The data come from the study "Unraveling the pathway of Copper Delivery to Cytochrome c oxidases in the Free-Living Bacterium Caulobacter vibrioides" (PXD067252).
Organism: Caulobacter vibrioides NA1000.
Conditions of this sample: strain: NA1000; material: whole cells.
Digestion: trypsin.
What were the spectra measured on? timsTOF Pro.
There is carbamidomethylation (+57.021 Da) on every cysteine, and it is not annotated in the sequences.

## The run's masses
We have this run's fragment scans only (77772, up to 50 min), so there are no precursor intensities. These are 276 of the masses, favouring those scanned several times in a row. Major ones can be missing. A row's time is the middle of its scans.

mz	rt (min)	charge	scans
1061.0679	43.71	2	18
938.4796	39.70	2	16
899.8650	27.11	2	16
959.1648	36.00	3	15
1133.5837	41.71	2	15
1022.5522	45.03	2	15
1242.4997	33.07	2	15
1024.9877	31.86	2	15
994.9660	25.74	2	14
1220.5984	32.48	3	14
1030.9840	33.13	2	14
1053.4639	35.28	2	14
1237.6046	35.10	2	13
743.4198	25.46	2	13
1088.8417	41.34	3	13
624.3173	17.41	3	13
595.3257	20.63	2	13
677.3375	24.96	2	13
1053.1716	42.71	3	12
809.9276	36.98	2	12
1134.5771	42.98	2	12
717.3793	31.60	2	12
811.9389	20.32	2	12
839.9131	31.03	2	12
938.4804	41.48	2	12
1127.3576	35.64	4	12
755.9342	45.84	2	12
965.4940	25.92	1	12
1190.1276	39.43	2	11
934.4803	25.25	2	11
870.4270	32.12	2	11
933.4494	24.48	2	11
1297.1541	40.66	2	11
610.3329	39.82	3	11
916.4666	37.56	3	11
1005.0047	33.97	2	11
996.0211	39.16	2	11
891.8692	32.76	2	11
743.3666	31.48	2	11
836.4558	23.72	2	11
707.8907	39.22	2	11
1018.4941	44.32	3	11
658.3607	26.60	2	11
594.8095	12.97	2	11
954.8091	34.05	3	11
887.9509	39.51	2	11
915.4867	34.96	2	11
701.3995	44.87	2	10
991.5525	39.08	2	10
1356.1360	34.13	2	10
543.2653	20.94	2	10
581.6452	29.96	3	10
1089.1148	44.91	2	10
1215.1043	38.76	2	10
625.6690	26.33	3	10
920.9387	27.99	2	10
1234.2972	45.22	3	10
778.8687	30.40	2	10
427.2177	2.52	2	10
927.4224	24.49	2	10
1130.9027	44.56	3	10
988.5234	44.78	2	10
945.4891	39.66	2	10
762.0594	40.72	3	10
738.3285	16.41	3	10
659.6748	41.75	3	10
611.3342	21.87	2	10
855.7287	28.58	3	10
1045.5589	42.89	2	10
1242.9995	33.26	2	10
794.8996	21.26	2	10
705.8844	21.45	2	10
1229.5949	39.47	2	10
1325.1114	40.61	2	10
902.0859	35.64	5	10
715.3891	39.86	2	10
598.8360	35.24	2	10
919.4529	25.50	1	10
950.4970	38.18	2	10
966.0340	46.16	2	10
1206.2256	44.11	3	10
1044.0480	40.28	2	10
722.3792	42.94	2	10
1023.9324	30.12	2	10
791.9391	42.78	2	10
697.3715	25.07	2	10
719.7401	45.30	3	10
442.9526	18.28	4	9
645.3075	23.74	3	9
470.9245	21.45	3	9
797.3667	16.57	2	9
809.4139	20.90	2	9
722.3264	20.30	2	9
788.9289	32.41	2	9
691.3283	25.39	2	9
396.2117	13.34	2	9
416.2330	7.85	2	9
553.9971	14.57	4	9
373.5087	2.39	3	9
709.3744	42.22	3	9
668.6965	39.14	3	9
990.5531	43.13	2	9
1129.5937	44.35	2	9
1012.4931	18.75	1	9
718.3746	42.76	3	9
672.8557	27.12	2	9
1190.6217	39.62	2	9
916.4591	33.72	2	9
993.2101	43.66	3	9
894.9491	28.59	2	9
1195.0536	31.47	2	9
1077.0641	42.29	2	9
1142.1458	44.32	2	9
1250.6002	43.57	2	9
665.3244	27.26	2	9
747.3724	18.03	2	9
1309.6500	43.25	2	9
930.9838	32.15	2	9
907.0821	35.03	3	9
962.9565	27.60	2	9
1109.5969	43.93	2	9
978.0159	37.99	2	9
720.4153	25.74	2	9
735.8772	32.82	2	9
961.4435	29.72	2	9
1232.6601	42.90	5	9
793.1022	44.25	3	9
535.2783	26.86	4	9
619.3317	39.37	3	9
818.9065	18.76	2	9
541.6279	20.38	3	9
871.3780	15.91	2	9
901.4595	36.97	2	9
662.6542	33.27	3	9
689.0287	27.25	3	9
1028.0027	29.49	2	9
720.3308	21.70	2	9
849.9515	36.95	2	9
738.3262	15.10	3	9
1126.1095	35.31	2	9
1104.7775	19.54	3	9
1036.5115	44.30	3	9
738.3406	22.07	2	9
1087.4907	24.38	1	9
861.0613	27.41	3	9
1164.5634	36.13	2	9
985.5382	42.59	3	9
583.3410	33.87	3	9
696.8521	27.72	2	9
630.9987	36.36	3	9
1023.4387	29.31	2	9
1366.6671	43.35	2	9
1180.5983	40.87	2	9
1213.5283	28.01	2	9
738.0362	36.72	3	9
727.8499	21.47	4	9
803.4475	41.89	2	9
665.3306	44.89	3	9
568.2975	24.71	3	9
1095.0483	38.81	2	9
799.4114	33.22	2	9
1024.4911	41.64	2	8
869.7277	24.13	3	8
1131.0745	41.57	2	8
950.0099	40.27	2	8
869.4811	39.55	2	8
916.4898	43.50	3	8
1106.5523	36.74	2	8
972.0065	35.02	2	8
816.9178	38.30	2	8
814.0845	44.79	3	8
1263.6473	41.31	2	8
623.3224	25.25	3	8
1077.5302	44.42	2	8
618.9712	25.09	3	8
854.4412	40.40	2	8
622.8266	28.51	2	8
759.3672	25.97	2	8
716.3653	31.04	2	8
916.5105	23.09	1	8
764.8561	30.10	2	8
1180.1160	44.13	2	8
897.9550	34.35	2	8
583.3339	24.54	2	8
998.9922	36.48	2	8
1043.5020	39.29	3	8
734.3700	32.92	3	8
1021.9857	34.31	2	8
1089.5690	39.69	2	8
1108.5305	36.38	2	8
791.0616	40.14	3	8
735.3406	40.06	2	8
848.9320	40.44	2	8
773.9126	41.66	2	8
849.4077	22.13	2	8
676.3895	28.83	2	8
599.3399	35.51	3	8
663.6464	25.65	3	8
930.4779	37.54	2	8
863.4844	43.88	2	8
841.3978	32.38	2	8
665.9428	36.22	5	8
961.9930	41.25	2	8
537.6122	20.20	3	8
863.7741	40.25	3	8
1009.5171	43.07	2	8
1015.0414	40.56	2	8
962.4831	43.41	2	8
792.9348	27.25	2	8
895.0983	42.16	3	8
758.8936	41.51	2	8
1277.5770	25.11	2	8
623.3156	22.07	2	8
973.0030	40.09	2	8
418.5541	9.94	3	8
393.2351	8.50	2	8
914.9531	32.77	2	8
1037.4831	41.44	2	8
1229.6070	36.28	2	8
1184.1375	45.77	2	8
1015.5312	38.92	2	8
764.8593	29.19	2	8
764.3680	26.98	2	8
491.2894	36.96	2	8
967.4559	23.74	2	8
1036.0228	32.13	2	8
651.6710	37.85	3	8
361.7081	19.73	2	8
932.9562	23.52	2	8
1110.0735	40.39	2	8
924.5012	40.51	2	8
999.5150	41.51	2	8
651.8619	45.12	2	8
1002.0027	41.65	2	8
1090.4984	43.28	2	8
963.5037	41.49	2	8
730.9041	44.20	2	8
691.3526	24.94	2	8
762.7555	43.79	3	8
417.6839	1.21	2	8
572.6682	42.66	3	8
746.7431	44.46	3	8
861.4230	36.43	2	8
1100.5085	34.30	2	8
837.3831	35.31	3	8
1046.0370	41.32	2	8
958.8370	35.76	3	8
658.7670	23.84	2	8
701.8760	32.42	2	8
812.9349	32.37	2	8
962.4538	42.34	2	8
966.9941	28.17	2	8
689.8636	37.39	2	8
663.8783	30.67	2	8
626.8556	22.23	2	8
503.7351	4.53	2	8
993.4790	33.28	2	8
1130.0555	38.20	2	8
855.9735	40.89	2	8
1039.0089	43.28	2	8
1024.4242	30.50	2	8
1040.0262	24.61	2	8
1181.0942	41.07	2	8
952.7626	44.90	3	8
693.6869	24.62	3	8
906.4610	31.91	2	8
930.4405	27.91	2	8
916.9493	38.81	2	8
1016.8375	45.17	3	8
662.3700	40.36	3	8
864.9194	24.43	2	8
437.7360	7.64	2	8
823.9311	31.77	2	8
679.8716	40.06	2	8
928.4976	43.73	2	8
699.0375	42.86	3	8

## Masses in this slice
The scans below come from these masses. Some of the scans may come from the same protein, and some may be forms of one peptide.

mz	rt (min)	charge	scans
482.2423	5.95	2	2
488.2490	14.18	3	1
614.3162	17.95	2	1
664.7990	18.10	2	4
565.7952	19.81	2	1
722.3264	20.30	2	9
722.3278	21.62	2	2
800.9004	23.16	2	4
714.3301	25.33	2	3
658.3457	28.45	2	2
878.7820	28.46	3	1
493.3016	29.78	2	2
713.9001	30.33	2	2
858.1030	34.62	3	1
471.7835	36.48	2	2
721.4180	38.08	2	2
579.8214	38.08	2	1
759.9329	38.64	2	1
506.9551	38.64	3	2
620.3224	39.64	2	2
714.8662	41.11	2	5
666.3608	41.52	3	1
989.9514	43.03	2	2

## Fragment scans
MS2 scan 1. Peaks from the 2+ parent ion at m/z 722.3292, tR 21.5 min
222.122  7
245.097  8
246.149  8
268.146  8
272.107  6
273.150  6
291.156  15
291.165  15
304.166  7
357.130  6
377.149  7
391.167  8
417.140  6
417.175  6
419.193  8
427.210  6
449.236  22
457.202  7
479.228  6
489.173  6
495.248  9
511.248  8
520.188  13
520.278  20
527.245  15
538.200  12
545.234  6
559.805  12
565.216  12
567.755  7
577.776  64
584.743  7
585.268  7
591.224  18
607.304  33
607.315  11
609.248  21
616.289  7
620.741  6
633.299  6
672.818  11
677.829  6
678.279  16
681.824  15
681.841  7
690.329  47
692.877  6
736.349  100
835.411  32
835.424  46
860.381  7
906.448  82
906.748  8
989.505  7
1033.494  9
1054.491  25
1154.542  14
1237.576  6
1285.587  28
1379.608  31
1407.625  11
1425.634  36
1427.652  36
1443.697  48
Plausible peptides:
1) GTMTM(ox)AVESAGTSGK - confident
Source protein: ATP-binding protein Uup (uup, Q45978)
Identified fragments:
736.349: y8
906.448: y10
577.776: y12 2+
690.329: prec-CH4SO 2+
607.304: y7
835.411: y9
1285.587: y13
449.236: y5
609.248: b6
520.278: y6
591.224: b6-H2O
527.245: y11 2+
291.165: y3
1154.542: y12
520.188: b5-H2O
538.200: b5
495.248: y11-CH4SO 2+
391.167: b4
860.381: b9-CH4SO
272.107: b3-H2O

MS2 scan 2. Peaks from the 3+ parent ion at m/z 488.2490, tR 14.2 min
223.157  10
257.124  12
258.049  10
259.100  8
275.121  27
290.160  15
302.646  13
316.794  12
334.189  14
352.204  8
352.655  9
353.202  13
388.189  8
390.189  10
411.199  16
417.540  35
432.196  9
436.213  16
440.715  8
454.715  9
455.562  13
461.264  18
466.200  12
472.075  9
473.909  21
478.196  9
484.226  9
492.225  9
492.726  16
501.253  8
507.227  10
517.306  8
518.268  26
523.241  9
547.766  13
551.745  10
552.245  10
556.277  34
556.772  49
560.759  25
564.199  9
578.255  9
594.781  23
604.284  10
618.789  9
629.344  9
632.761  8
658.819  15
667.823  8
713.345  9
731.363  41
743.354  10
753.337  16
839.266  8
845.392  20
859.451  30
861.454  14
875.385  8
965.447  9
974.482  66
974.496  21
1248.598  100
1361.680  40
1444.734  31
Plausible peptides:
1) TLHHDGAGRWGAGK - confident
Source protein: Small ribosomal subunit protein uS5 (rpsE, B8H4F1)
Identified fragments:
1248.598: y12
974.482: y10
1361.680: y13
556.277: y11 2+
859.451: y9
518.268: y5
594.781: b11 2+
658.819: b13 2+
334.189: b3-H2O
302.646: b5 2+
547.766: y11-NH3 2+
604.284: b5
352.204: b3
501.253: y5-NH3

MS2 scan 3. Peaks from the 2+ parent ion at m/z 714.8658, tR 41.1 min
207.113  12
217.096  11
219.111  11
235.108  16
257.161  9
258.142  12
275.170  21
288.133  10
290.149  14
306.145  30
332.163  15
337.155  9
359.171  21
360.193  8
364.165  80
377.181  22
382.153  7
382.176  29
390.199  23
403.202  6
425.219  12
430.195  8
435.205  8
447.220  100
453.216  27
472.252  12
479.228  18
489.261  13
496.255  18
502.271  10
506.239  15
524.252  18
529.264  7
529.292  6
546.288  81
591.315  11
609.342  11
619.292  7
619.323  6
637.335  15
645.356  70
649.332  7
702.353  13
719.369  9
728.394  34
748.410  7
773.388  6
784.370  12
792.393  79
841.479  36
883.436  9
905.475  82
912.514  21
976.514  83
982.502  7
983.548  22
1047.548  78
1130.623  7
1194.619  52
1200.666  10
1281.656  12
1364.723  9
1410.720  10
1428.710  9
Plausible peptides:
1) FSFAALM(ox)VVGDQK - confident
Source protein: Small ribosomal subunit protein uS5 (rpsE, B8H4F1)
Identified fragments:
447.220: y4
976.514: y9
905.475: y8
546.288: y5
364.165: b3-H2O
792.393: y7
1047.548: y10
645.356: y6
1194.619: y11
841.479: y8-CH4SO
728.394: y7-CH4SO
306.145: int SFA
382.176: b3
453.216: b4
390.199: y3
983.548: y10-CH4SO
377.181: int SFAA
912.514: y9-CH4SO
275.170: y2
496.255: a5
524.252: b5
235.108: b2
506.239: b5-H2O
332.163: int ALM(ox)
637.335: b6
290.149: int FAA
1281.656: y12
258.142: y2-NH3
425.219: a4
784.370: b7
207.113: a2
217.096: b2-H2O
219.111: int FA
609.342: a6
288.133: int SFA-H2O
1428.710: prec
883.436: b8
257.161: y2-H2O
360.193: int LM(ox)V
430.195: y4-NH3
435.205: b4-H2O
982.502: b9
1130.623: y11-CH4SO
529.264: y5-NH3
403.202: int AALM(ox)
619.323: b6-H2O

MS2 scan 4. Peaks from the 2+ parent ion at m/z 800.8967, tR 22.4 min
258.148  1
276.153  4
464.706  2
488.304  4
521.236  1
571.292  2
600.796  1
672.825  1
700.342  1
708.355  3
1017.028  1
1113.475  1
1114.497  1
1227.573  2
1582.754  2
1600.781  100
Plausible peptides:
1) NAPEERVDSDIVEK - tentative
Source protein: Small ribosomal subunit protein uS5 (rpsE, B8H4F1), if the peptide is right
Identified fragments:
1600.781: prec
276.153: y2
488.304: y4
708.355: y12 2+
258.148: y2-H2O
1113.475: b10

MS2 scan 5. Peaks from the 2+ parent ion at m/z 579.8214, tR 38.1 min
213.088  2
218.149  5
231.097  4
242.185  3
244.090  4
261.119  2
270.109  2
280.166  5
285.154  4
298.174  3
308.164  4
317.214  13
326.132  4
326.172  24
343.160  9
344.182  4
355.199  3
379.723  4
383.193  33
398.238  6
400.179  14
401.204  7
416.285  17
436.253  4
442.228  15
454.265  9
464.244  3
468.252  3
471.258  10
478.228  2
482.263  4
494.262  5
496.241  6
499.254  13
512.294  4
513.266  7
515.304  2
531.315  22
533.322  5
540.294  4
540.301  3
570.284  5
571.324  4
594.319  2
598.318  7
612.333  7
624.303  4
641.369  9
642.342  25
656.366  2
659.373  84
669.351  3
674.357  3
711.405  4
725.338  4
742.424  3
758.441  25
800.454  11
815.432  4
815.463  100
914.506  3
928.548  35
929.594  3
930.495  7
Plausible peptides:
1) ETLGVQDVVAK - confident
Source protein: Small ribosomal subunit protein uS5 (rpsE, B8H4F1)
Identified fragments:
815.463: y8
659.373: y6
928.548: y9
383.193: b4-H2O
758.441: y7
642.342: y6-NH3
326.172: b3-H2O
531.315: y5
416.285: y4
442.228: int VQDV
317.214: y3
343.160: int VQD
641.369: y6-H2O
401.204: b4
398.238: int LGVQ
218.149: y2
482.263: b5-H2O
379.723: y7 2+
344.182: b3
231.097: b2
285.154: int GVQ
725.338: b7-H2O
213.088: b2-H2O
515.304: y10 2+

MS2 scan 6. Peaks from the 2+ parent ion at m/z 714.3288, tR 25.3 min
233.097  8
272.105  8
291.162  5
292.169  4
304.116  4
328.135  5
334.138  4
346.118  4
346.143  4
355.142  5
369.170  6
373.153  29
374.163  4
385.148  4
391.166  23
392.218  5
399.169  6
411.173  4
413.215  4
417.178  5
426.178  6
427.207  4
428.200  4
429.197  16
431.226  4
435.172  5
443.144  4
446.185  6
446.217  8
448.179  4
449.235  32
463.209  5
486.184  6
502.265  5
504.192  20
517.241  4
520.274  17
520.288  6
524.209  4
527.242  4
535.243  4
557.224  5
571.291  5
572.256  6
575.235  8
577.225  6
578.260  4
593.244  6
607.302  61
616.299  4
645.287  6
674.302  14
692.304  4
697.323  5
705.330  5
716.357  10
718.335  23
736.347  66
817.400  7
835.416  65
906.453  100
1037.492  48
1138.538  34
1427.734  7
Relative to scan 1, this peptide measures about 16.00 Da lighter. Recurring here: scan 1's b4, y3, y5, y6, y7, y8, y9 and y10. Shifted by that mass: that scan's b6 to 593.244, y12 to 1138.538.
Plausible peptides:
1) GTMTMAVESAGTSGK - confident
Source protein: ATP-binding protein Uup (uup, Q45978)
Identified fragments:
906.453: y10
736.347: y8
835.416: y9
607.302: y7
1037.492: y11
1138.538: y12
449.235: y5
373.153: b4-H2O
391.166: b4
718.335: y8-H2O
504.192: b5-H2O
520.274: y6
674.302: b7-H2O
233.097: int TM
272.105: b3-H2O
575.235: b6-H2O
817.400: y9-H2O
593.244: b6
705.330: prec-H2O 2+
392.218: y4
291.162: y3
502.265: y6-H2O
435.172: int MTMA
692.304: b7
431.226: y5-H2O

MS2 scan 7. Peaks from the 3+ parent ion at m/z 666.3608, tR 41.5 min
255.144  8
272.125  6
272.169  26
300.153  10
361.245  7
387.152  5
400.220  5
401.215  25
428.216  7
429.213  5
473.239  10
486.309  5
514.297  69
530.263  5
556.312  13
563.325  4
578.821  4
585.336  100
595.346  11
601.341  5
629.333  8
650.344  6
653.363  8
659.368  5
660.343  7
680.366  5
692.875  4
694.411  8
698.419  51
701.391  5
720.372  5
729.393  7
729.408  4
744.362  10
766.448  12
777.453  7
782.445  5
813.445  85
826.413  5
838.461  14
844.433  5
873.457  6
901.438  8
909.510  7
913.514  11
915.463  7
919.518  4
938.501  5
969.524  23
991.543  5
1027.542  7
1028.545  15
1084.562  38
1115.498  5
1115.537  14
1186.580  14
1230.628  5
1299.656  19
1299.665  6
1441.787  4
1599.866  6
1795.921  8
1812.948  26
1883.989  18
Plausible peptides:
1) LADGAKPLFDGVDLALEPR - confident
Source protein: ATP-binding protein Uup (uup, Q45978)
Identified fragments:
585.336: y5
813.445: y7
514.297: y4
698.419: y6
1084.562: y10
1812.948: y17
272.169: y2
401.215: y3
969.524: y9
1299.656: b13
1883.989: y18
1028.545: b10
556.312: b6
766.448: b8
913.514: b9
300.153: b3
473.239: int PLFD
255.144: y2-NH3
629.333: int PLFDGV
653.363: b7
1795.921: y17-NH3
428.216: b5
272.125: int DGV
530.263: int PLFDG
387.152: int DGVD
400.220: a5
486.309: int KPLF
1441.787: y13
Probably co-isolated: GPASALYGSDGLAGSVSFITK/3 at m/z 666.68, with y3 361.245, y5 595.346, y6 694.411, y9 909.510

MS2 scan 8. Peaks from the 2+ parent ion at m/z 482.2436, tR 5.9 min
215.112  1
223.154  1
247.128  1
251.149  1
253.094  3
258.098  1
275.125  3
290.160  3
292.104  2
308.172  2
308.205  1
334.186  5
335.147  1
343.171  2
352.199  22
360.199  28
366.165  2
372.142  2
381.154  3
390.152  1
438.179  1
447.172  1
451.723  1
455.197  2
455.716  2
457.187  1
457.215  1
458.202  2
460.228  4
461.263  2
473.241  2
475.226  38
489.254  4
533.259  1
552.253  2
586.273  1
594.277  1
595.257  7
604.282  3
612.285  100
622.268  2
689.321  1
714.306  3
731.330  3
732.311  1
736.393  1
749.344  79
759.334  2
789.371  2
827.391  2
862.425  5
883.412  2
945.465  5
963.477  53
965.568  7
Against scan 2, this peptide measures about 499.25 Da lighter. Recurring here: scan 2's b3 and b5. Moved by the same mass: scan 2's y9 to 360.199 (y4 here), y10 to 475.226 (y5 here), y12 to 749.344 (y7 here), y13 to 862.425 (y8 here).
Plausible peptides:
1) TLHHDGAGR - confident
Source protein: Small ribosomal subunit protein uS5 (rpsE, B8H4F1)
Identified fragments:
612.285: y6
749.344: y7
963.477: prec
475.226: y5
360.199: y4
352.199: b3
595.257: y6-NH3
334.186: b3-H2O
862.425: y8
489.254: b4
604.282: b5
381.154: int HDGA
275.125: int HH
253.094: int HD
731.330: y7-H2O
343.171: y4-NH3
458.202: y5-NH3
366.165: y7-H2O 2+
473.241: prec-H2O 2+
461.263: a4
789.371: b8
594.277: y6-H2O
215.112: y2-NH3
457.215: y5-H2O
390.152: int HHD
447.172: int HHDG
251.149: int LH
247.128: int HH-CO
223.154: int LH-CO
732.311: y7-NH3
586.273: b5-H2O

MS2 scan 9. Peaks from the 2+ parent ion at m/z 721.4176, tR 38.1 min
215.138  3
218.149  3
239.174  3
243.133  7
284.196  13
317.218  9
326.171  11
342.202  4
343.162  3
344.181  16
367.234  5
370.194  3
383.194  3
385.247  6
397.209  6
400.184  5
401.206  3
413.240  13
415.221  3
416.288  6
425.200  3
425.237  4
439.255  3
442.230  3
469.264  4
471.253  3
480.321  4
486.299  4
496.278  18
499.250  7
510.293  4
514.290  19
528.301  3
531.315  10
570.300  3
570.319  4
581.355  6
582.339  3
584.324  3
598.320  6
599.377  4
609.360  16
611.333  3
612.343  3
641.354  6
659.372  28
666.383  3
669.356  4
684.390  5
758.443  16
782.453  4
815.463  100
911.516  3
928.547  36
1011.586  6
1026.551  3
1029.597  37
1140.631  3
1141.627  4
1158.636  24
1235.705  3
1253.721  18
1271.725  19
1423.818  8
Relative to scan 5, this peptide measures about 283.19 Da heavier. Recurring here: scan 5's y2, y3, y4, y5, y6, y7, y8 and y9. Shifted by that mass: that scan's b2 to 514.290 (b5 here), b4 to 684.390 (b7 here).
Plausible peptides:
1) AVLETLGVQDVVAK - confident
Source protein: Small ribosomal subunit protein uS5 (rpsE, B8H4F1)
Identified fragments:
815.463: y8
1029.597: y10
928.547: y9
659.372: y6
1158.636: y11
514.290: b5
1271.725: y12
496.278: b5-H2O
1253.721: y12-H2O
344.181: int LET
758.443: y7
609.360: b6-H2O
284.196: b3
413.240: b4
326.171: int LET-H2O
531.315: y5
317.218: y3
243.133: int LE
416.288: y4
641.354: y6-H2O
385.247: a4
1011.586: y10-H2O
684.390: b7
400.184: int GVQD
342.202: int VLE
1141.627: y11-H2O iso1
1026.551: b10
1140.631: y11-H2O
215.138: int TL
911.516: b9
666.383: b7-H2O
343.162: int VQD
442.230: int VQDV
218.149: y2
401.206: int ETLG

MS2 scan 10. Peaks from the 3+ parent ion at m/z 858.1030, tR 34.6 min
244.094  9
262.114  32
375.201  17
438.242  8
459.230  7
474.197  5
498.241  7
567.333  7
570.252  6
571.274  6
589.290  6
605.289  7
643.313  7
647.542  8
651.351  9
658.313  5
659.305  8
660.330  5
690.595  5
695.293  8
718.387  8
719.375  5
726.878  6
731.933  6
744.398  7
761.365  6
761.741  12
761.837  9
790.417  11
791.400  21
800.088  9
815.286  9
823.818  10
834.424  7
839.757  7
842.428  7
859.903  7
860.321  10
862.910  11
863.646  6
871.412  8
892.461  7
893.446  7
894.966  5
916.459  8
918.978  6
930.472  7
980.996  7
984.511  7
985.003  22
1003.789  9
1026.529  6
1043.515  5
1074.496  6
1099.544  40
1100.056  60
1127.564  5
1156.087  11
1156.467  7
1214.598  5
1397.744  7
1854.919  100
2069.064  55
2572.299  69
Plausible peptides:
1) FNIETLATTEGPHESLQHHAAIR - fairly confident
Source protein: Uronate isomerase (uxaC, B8H5V4)
Identified fragments:
1854.919: y17
2572.299: prec
1100.056: y20 2+ iso1
2069.064: y19
1099.544: y20 2+
262.114: b2
791.400: y14 2+
375.201: b3
1156.087: y21 2+
718.387: b6
567.333: y5
605.289: b5
984.511: y18 2+
892.461: y16 2+
1026.529: y19-NH3 2+
726.878: y13 2+

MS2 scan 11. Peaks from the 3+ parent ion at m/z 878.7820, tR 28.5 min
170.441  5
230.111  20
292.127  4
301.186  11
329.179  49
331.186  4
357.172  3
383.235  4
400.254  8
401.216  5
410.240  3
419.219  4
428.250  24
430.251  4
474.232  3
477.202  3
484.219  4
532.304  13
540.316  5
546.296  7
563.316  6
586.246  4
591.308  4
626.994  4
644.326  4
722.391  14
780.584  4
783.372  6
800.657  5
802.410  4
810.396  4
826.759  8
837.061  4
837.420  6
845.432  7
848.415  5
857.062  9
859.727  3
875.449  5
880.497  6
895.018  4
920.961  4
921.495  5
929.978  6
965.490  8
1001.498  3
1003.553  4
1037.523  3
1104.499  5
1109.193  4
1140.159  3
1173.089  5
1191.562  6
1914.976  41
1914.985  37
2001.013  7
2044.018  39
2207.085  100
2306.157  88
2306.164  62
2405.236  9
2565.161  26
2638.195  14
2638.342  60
Plausible peptides:
1) TGAVVYEGAIDDKPTNKVEDIQGSK - confident
Source protein: Thiol-disulfide isomerase and thioredoxin (CCNA_00220, A0A0H3C425)
Identified fragments:
2207.085: y20
2306.157: y21
329.179: b4
1914.976: y18
2044.018: y19
428.250: b5
230.111: b3
722.391: y13 2+
532.304: y5
301.186: a4
2405.236: y22
400.254: a5
563.316: a6
929.978: b18 2+
1191.562: b12
837.420: y15 2+
540.316: int PTNKV
401.216: y4-H2O
848.415: b9
875.449: y8
591.308: b6
1003.553: y9
419.219: y4
802.410: y22 3+
920.961: b18-H2O 2+
410.240: b5-H2O

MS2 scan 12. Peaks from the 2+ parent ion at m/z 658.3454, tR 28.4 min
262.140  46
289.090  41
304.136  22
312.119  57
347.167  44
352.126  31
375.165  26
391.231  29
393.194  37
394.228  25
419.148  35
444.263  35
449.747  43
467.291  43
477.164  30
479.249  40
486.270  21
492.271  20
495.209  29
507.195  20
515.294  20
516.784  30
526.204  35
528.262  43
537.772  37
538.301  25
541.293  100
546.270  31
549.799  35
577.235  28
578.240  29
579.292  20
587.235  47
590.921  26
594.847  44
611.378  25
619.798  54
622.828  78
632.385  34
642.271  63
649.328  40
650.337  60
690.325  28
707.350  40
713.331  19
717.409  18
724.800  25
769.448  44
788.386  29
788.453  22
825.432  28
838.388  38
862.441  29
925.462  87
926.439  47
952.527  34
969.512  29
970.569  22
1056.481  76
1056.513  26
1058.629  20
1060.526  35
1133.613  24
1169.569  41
Plausible peptides:
1) AFQAEHGAIMLK - confident
Source protein: Biotin carboxylase (CCNA_03320, A0A0H3CBA7)
Identified fragments:
925.462: b9
622.828: y11 2+
1056.481: b10
347.167: b3
769.448: y7
449.747: y8 2+
1169.569: b11
649.328: prec-H2O 2+
632.385: y6
391.231: y3
969.512: y9

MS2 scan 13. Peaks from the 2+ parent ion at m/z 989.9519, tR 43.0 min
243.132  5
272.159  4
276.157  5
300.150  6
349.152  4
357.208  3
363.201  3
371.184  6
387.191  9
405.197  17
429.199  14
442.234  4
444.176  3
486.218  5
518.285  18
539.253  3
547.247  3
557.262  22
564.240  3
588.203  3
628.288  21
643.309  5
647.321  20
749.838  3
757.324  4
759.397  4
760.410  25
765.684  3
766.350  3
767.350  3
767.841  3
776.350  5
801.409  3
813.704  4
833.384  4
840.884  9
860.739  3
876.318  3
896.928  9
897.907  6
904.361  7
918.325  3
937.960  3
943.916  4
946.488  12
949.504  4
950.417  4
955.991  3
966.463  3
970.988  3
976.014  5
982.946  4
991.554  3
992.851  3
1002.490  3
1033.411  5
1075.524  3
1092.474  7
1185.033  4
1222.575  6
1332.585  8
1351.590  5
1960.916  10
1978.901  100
Plausible peptides:
1) ADLEQAEM(ox)EWLELEEK - confident
Source protein: ATP-binding protein Uup (uup, Q45978)
Identified fragments:
1978.901: prec
760.410: y6
557.262: b5
628.288: b6
647.321: y5
518.285: y4
405.197: y3
429.199: b4
946.488: y7
387.191: y3-H2O
896.928: y14 2+
1332.585: b11
904.361: b8
300.150: b3
1222.575: y9
243.132: int LE
1033.411: b9
1351.590: y10
276.157: y2
486.218: int DLEQ
757.324: b7
272.159: a3
767.350: y12-NH3 2+
539.253: b5-H2O
1075.524: y8

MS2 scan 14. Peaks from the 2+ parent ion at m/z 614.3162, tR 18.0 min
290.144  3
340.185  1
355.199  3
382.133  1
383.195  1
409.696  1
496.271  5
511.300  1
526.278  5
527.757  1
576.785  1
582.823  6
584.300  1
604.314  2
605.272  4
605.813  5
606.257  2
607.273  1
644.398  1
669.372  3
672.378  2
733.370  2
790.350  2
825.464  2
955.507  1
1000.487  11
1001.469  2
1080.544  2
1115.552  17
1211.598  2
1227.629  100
Plausible peptides:
1) ARPLSFHEDR - fairly confident
Source protein: Uronate isomerase (uxaC, B8H5V4)
Identified fragments:
1227.629: prec
1000.487: y8
605.813: prec-NH3 2+
290.144: y2
672.378: b6
790.350: y6
Probably co-isolated: LPEGVKPAM(ox)DR/2 at m/z 614.82, with b3 340.185, y5 605.272, y6 733.370, y10 1115.552

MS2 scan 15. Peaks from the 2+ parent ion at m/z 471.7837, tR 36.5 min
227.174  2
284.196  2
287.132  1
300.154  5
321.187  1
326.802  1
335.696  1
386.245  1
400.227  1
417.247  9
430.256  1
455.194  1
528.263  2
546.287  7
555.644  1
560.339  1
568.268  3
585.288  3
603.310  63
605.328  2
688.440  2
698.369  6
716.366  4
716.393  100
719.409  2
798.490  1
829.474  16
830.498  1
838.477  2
Plausible peptides:
1) LLLGELER - confident
Source protein: ATP-binding protein Uup (uup, Q45978)
Identified fragments:
716.393: y6
603.310: y5
829.474: y7
417.247: y3
546.287: y4
300.154: int LGE
227.174: b2
284.196: int LLG
287.132: y2-NH3

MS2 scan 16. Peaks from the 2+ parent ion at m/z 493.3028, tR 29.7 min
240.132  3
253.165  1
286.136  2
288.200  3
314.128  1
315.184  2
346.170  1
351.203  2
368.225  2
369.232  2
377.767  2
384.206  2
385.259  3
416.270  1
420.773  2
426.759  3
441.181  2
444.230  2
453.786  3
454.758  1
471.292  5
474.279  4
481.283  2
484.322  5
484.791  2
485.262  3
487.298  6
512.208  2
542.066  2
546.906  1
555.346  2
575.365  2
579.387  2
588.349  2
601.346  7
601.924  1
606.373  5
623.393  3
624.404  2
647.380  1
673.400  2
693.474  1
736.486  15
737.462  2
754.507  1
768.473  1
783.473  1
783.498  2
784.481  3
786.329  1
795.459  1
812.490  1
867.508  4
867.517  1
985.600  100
Plausible peptides:
1) TMIRVPLR - fairly confident
Source protein: Small ribosomal subunit protein uS5 (rpsE, B8H4F1)
Identified fragments:
985.600: prec
736.486: y6-NH3
601.346: b5
484.322: y4
385.259: y3
623.393: y5-NH3
485.262: b4-NH3
288.200: y2
484.791: prec-NH3 2+
368.225: y3-NH3
867.517: y7-NH3

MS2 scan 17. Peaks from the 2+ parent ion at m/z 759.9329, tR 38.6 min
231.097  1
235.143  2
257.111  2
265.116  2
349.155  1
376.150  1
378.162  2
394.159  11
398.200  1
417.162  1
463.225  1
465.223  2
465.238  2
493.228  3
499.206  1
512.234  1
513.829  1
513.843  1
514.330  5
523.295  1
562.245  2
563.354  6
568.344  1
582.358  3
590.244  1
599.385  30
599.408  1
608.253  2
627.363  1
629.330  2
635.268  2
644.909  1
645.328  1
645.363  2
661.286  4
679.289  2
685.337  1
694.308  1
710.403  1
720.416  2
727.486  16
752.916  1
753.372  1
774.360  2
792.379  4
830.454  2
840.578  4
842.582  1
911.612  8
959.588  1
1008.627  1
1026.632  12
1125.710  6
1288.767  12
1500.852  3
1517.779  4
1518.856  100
Plausible peptides:
1) TEYVDALKPLLTR - confident
Source protein: Uronate isomerase (uxaC, B8H5V4)
Identified fragments:
1518.856: prec
599.385: y5
727.486: y6
1026.632: y9
1288.767: y11
394.159: b3
911.612: y8
563.354: y10 2+
1125.710: y10
661.286: b6-H2O
840.578: y7
792.379: b7
493.228: b4
582.358: y5-NH3
608.253: b5
465.238: a4
774.360: b7-H2O
679.289: b6
590.244: b5-H2O
513.829: y9 2+
231.097: b2
376.150: b3-H2O
1008.627: y9-H2O

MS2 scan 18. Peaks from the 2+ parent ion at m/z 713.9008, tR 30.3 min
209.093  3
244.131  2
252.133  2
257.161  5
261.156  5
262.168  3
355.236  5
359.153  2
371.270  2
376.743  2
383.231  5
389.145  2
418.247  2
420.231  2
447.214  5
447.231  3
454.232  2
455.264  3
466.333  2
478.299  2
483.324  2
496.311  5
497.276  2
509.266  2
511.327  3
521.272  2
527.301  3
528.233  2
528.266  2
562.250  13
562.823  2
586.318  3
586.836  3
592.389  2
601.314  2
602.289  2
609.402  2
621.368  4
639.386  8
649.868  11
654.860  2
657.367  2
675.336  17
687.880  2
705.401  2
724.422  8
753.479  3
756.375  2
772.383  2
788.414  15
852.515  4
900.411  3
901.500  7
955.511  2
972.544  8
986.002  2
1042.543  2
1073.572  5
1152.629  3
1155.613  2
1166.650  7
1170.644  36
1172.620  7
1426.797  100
Plausible peptides:
1) GAKPTALLLDADNK - confident
Source protein: Thiol-disulfide isomerase and thioredoxin (CCNA_00220, A0A0H3C425)
Identified fragments:
1426.797: prec
1170.644: y11
675.336: y6
788.414: y7
562.250: y5
649.868: y12 2+
972.544: y9
639.386: b7
901.500: y8
1166.650: b12
447.214: y4
1073.572: y10
261.156: y2
257.161: b3
383.231: int PTAL
621.368: b7-H2O
455.264: b5
1152.629: y11-H2O
376.743: b8 2+
509.266: b6-NH3
359.153: y3-NH3
244.131: y2-NH3
609.402: int PTALLL
955.511: y9-NH3

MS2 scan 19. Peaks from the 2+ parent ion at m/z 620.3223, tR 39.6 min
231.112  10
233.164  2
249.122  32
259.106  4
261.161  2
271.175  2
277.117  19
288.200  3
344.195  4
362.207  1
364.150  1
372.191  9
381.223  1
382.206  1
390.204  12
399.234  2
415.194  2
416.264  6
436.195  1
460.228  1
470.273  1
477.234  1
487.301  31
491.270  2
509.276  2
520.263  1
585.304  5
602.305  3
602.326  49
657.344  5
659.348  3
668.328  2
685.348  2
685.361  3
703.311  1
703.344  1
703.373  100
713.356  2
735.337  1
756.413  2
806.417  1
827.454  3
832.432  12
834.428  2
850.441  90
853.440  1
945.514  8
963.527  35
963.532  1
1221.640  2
Plausible peptides:
1) EFLFTDAQLR - confident
Source protein: ATP-binding protein Uup (uup, Q45978)
Identified fragments:
703.373: y6
850.441: y7
602.326: y5
963.527: y8
249.122: a2
487.301: y4
277.117: b2
390.204: b3
832.432: y7-H2O
372.191: b3-H2O
945.514: y8-H2O
416.264: y3
585.304: y5-NH3
259.106: b2-H2O
685.361: y6-H2O
288.200: y2
261.161: int FL
233.164: int FL-CO
271.175: y2-NH3
399.234: y3-NH3
509.276: int FLFT
477.234: int LFTD
364.150: int FTD
362.207: a3
735.337: b6-H2O
470.273: y4-NH3

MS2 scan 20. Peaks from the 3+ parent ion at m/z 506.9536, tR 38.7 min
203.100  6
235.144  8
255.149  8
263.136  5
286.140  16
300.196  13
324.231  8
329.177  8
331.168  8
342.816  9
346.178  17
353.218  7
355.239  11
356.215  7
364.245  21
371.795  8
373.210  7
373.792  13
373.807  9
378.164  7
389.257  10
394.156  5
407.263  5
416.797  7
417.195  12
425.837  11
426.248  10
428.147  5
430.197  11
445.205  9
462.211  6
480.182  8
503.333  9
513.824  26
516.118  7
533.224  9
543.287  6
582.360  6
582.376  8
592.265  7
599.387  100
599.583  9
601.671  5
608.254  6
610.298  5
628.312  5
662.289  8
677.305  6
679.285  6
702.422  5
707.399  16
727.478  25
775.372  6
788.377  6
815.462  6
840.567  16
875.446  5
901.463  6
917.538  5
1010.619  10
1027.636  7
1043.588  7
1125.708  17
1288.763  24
The same neutral mass as scan 17, at another charge and at about the same time. Shared peaks include that scan's b5, b6, y5, y6, y7, y9 2+, y10 and y11.
Plausible peptides:
1) TEYVDALKPLLTR - confident
Source protein: Uronate isomerase (uxaC, B8H5V4)
Identified fragments:
599.387: y5
513.824: y9 2+
727.478: y6
1288.763: y11
364.245: y6 2+
1125.708: y10
286.140: int VDA
840.567: y7
300.196: y5 2+
355.239: y6-H2O 2+
389.257: y3
324.231: int PLL
378.164: int YVD
582.360: y5-NH3
203.100: a2
608.254: b5
679.285: b6
394.156: b3

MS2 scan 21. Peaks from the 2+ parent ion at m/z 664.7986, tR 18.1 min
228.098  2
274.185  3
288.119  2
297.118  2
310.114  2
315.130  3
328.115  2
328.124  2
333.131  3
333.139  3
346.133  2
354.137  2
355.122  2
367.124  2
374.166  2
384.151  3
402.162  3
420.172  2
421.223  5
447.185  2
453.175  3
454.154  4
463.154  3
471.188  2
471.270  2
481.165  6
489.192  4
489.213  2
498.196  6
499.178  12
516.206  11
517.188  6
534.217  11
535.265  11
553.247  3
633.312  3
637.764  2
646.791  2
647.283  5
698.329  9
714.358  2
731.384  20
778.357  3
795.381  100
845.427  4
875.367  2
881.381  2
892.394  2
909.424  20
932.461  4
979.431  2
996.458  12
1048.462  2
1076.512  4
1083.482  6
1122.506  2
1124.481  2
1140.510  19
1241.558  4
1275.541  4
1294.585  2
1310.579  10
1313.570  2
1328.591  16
Plausible peptides:
1) STGSSNPYNM(ox)VR - confident
Source protein: Small ribosomal subunit protein uS5 (rpsE, B8H4F1)
Identified fragments:
795.381: y6
909.424: y7
731.384: y6-CH4SO
1140.510: y10
1328.591: prec
996.458: y8
516.206: b6-H2O
534.217: b6
535.265: y4
698.329: y5
1083.482: y9
517.188: b6-NH3
421.223: y3
845.427: y7-CH4SO
1076.512: y10-CH4SO
932.461: y8-CH4SO
1241.558: y11
402.162: b5-H2O
274.185: y2
315.130: b4-H2O
333.139: b4
778.357: y6-NH3
1122.506: y10-H2O
471.270: y4-CH4SO
979.431: y8-NH3
228.098: b3-H2O
489.213: int NPYN
346.133: int GSSN
420.172: b5
892.394: y7-NH3

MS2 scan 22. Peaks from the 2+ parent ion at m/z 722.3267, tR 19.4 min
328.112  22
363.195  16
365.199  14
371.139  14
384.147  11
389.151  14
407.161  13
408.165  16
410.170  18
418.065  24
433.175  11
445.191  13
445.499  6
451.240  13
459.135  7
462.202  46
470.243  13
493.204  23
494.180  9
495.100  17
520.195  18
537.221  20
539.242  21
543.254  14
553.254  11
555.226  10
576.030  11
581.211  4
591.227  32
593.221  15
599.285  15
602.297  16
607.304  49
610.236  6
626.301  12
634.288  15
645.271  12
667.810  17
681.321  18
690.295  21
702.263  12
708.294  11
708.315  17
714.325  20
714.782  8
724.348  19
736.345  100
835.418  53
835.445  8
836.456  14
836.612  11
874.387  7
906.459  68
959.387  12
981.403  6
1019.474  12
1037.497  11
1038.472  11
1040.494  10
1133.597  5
The same precursor as scan 1, but 2 min earlier. A modification may sit on another residue here, which would move the fragments between the two sites. The peaks in common include that scan's y7, y8, y9 and y10.
Plausible peptides:
1) GTM(ox)TMAVESAGTSGK - fairly confident
Source protein: ATP-binding protein Uup (uup, Q45978)
Identified fragments:
736.345: y8
906.459: y10
835.418: y9
607.304: y7
591.227: b6-H2O
690.295: b7-H2O
520.195: b5-H2O
708.315: b7
634.288: y13-H2O 2+
389.151: b4-H2O
407.161: b4
1019.474: y11-H2O
1037.497: y11

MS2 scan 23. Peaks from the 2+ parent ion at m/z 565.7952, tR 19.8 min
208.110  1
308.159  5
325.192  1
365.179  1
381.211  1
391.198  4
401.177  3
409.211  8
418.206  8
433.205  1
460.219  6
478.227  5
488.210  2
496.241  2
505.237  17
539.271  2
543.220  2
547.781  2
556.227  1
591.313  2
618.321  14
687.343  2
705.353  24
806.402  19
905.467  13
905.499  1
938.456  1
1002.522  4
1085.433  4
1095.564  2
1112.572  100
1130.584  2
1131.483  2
Plausible peptides:
1) QPVTSLSGGER - confident
Source protein: ATP-binding protein Uup (uup, Q45978)
Identified fragments:
705.353: y7
806.402: y8
505.237: y5
618.321: y6
905.467: y9
418.206: y4
409.211: b4-NH3
308.159: b3-NH3
1002.522: y10
401.177: y4-NH3
1130.584: prec
687.343: y7-H2O
488.210: y5-NH3
496.241: b5-NH3
208.110: b2-H2O
938.456: b10-H2O

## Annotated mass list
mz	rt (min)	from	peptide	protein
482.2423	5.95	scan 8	TLHHDGAGR	rpsE
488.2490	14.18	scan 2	TLHHDGAGRWGAGK	rpsE
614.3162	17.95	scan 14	ARPLSFHEDR	uxaC
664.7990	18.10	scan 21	STGSSNPYNM(ox)VR	rpsE
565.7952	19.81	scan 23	QPVTSLSGGER	uup
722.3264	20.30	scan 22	GTM(ox)TMAVESAGTSGK	uup
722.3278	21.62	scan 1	GTMTM(ox)AVESAGTSGK	uup
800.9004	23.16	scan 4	NAPEERVDSDIVEK (uncertain)	rpsE, if the peptide is right
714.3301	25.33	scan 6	GTMTMAVESAGTSGK	uup
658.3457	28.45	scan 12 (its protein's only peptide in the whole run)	AFQAEHGAIMLK	Biotin carboxylase (A0A0H3CBA7) (rests on one peptide)
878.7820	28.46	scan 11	TGAVVYEGAIDDKPTNKVEDIQGSK	Thiol-disulfide isomerase and thioredoxin (A0A0H3C425)
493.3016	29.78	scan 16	TMIRVPLR	rpsE
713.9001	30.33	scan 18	GAKPTALLLDADNK	Thiol-disulfide isomerase and thioredoxin (A0A0H3C425)
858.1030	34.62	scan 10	FNIETLATTEGPHESLQHHAAIR	uxaC
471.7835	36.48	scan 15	LLLGELER	uup
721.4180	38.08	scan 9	AVLETLGVQDVVAK	rpsE
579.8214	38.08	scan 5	ETLGVQDVVAK	rpsE
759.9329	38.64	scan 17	TEYVDALKPLLTR	uxaC
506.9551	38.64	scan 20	TEYVDALKPLLTR	uxaC
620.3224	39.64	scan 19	EFLFTDAQLR	uup
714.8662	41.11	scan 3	FSFAALM(ox)VVGDQK	rpsE
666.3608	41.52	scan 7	LADGAKPLFDGVDLALEPR	uup
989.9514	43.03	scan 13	ADLEQAEM(ox)EWLELEEK	uup

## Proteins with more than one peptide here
- Scans 1, 6, 7, 13, 15, 19, 22 and 23: 6 peptides of ATP-binding protein Uup (uup, Q45978). These scans cover residues 17-35, 268-282, 329-336, 392-412 and 587-602 of its 608 residues.
- Scans 2, 3, 5, 8, 9, 16 and 21: 7 peptides of Small ribosomal subunit protein uS5 (rpsE, B8H4F1). These scans cover residues 51-63, 90-97, 101-114 and 134-159 of its 201 residues. Scan 4 may belong here too.
- Scans 10, 14, 17 and 20: 3 peptides of Uronate isomerase (uxaC, B8H5V4). These scans cover residues 2-11, 161-183 and 334-346 of its 487 residues.
- Scans 11 and 18: 2 peptides of Thiol-disulfide isomerase and thioredoxin (CCNA_00220, A0A0H3C425). These scans cover residues 112-125 and 144-168 of its 201 residues.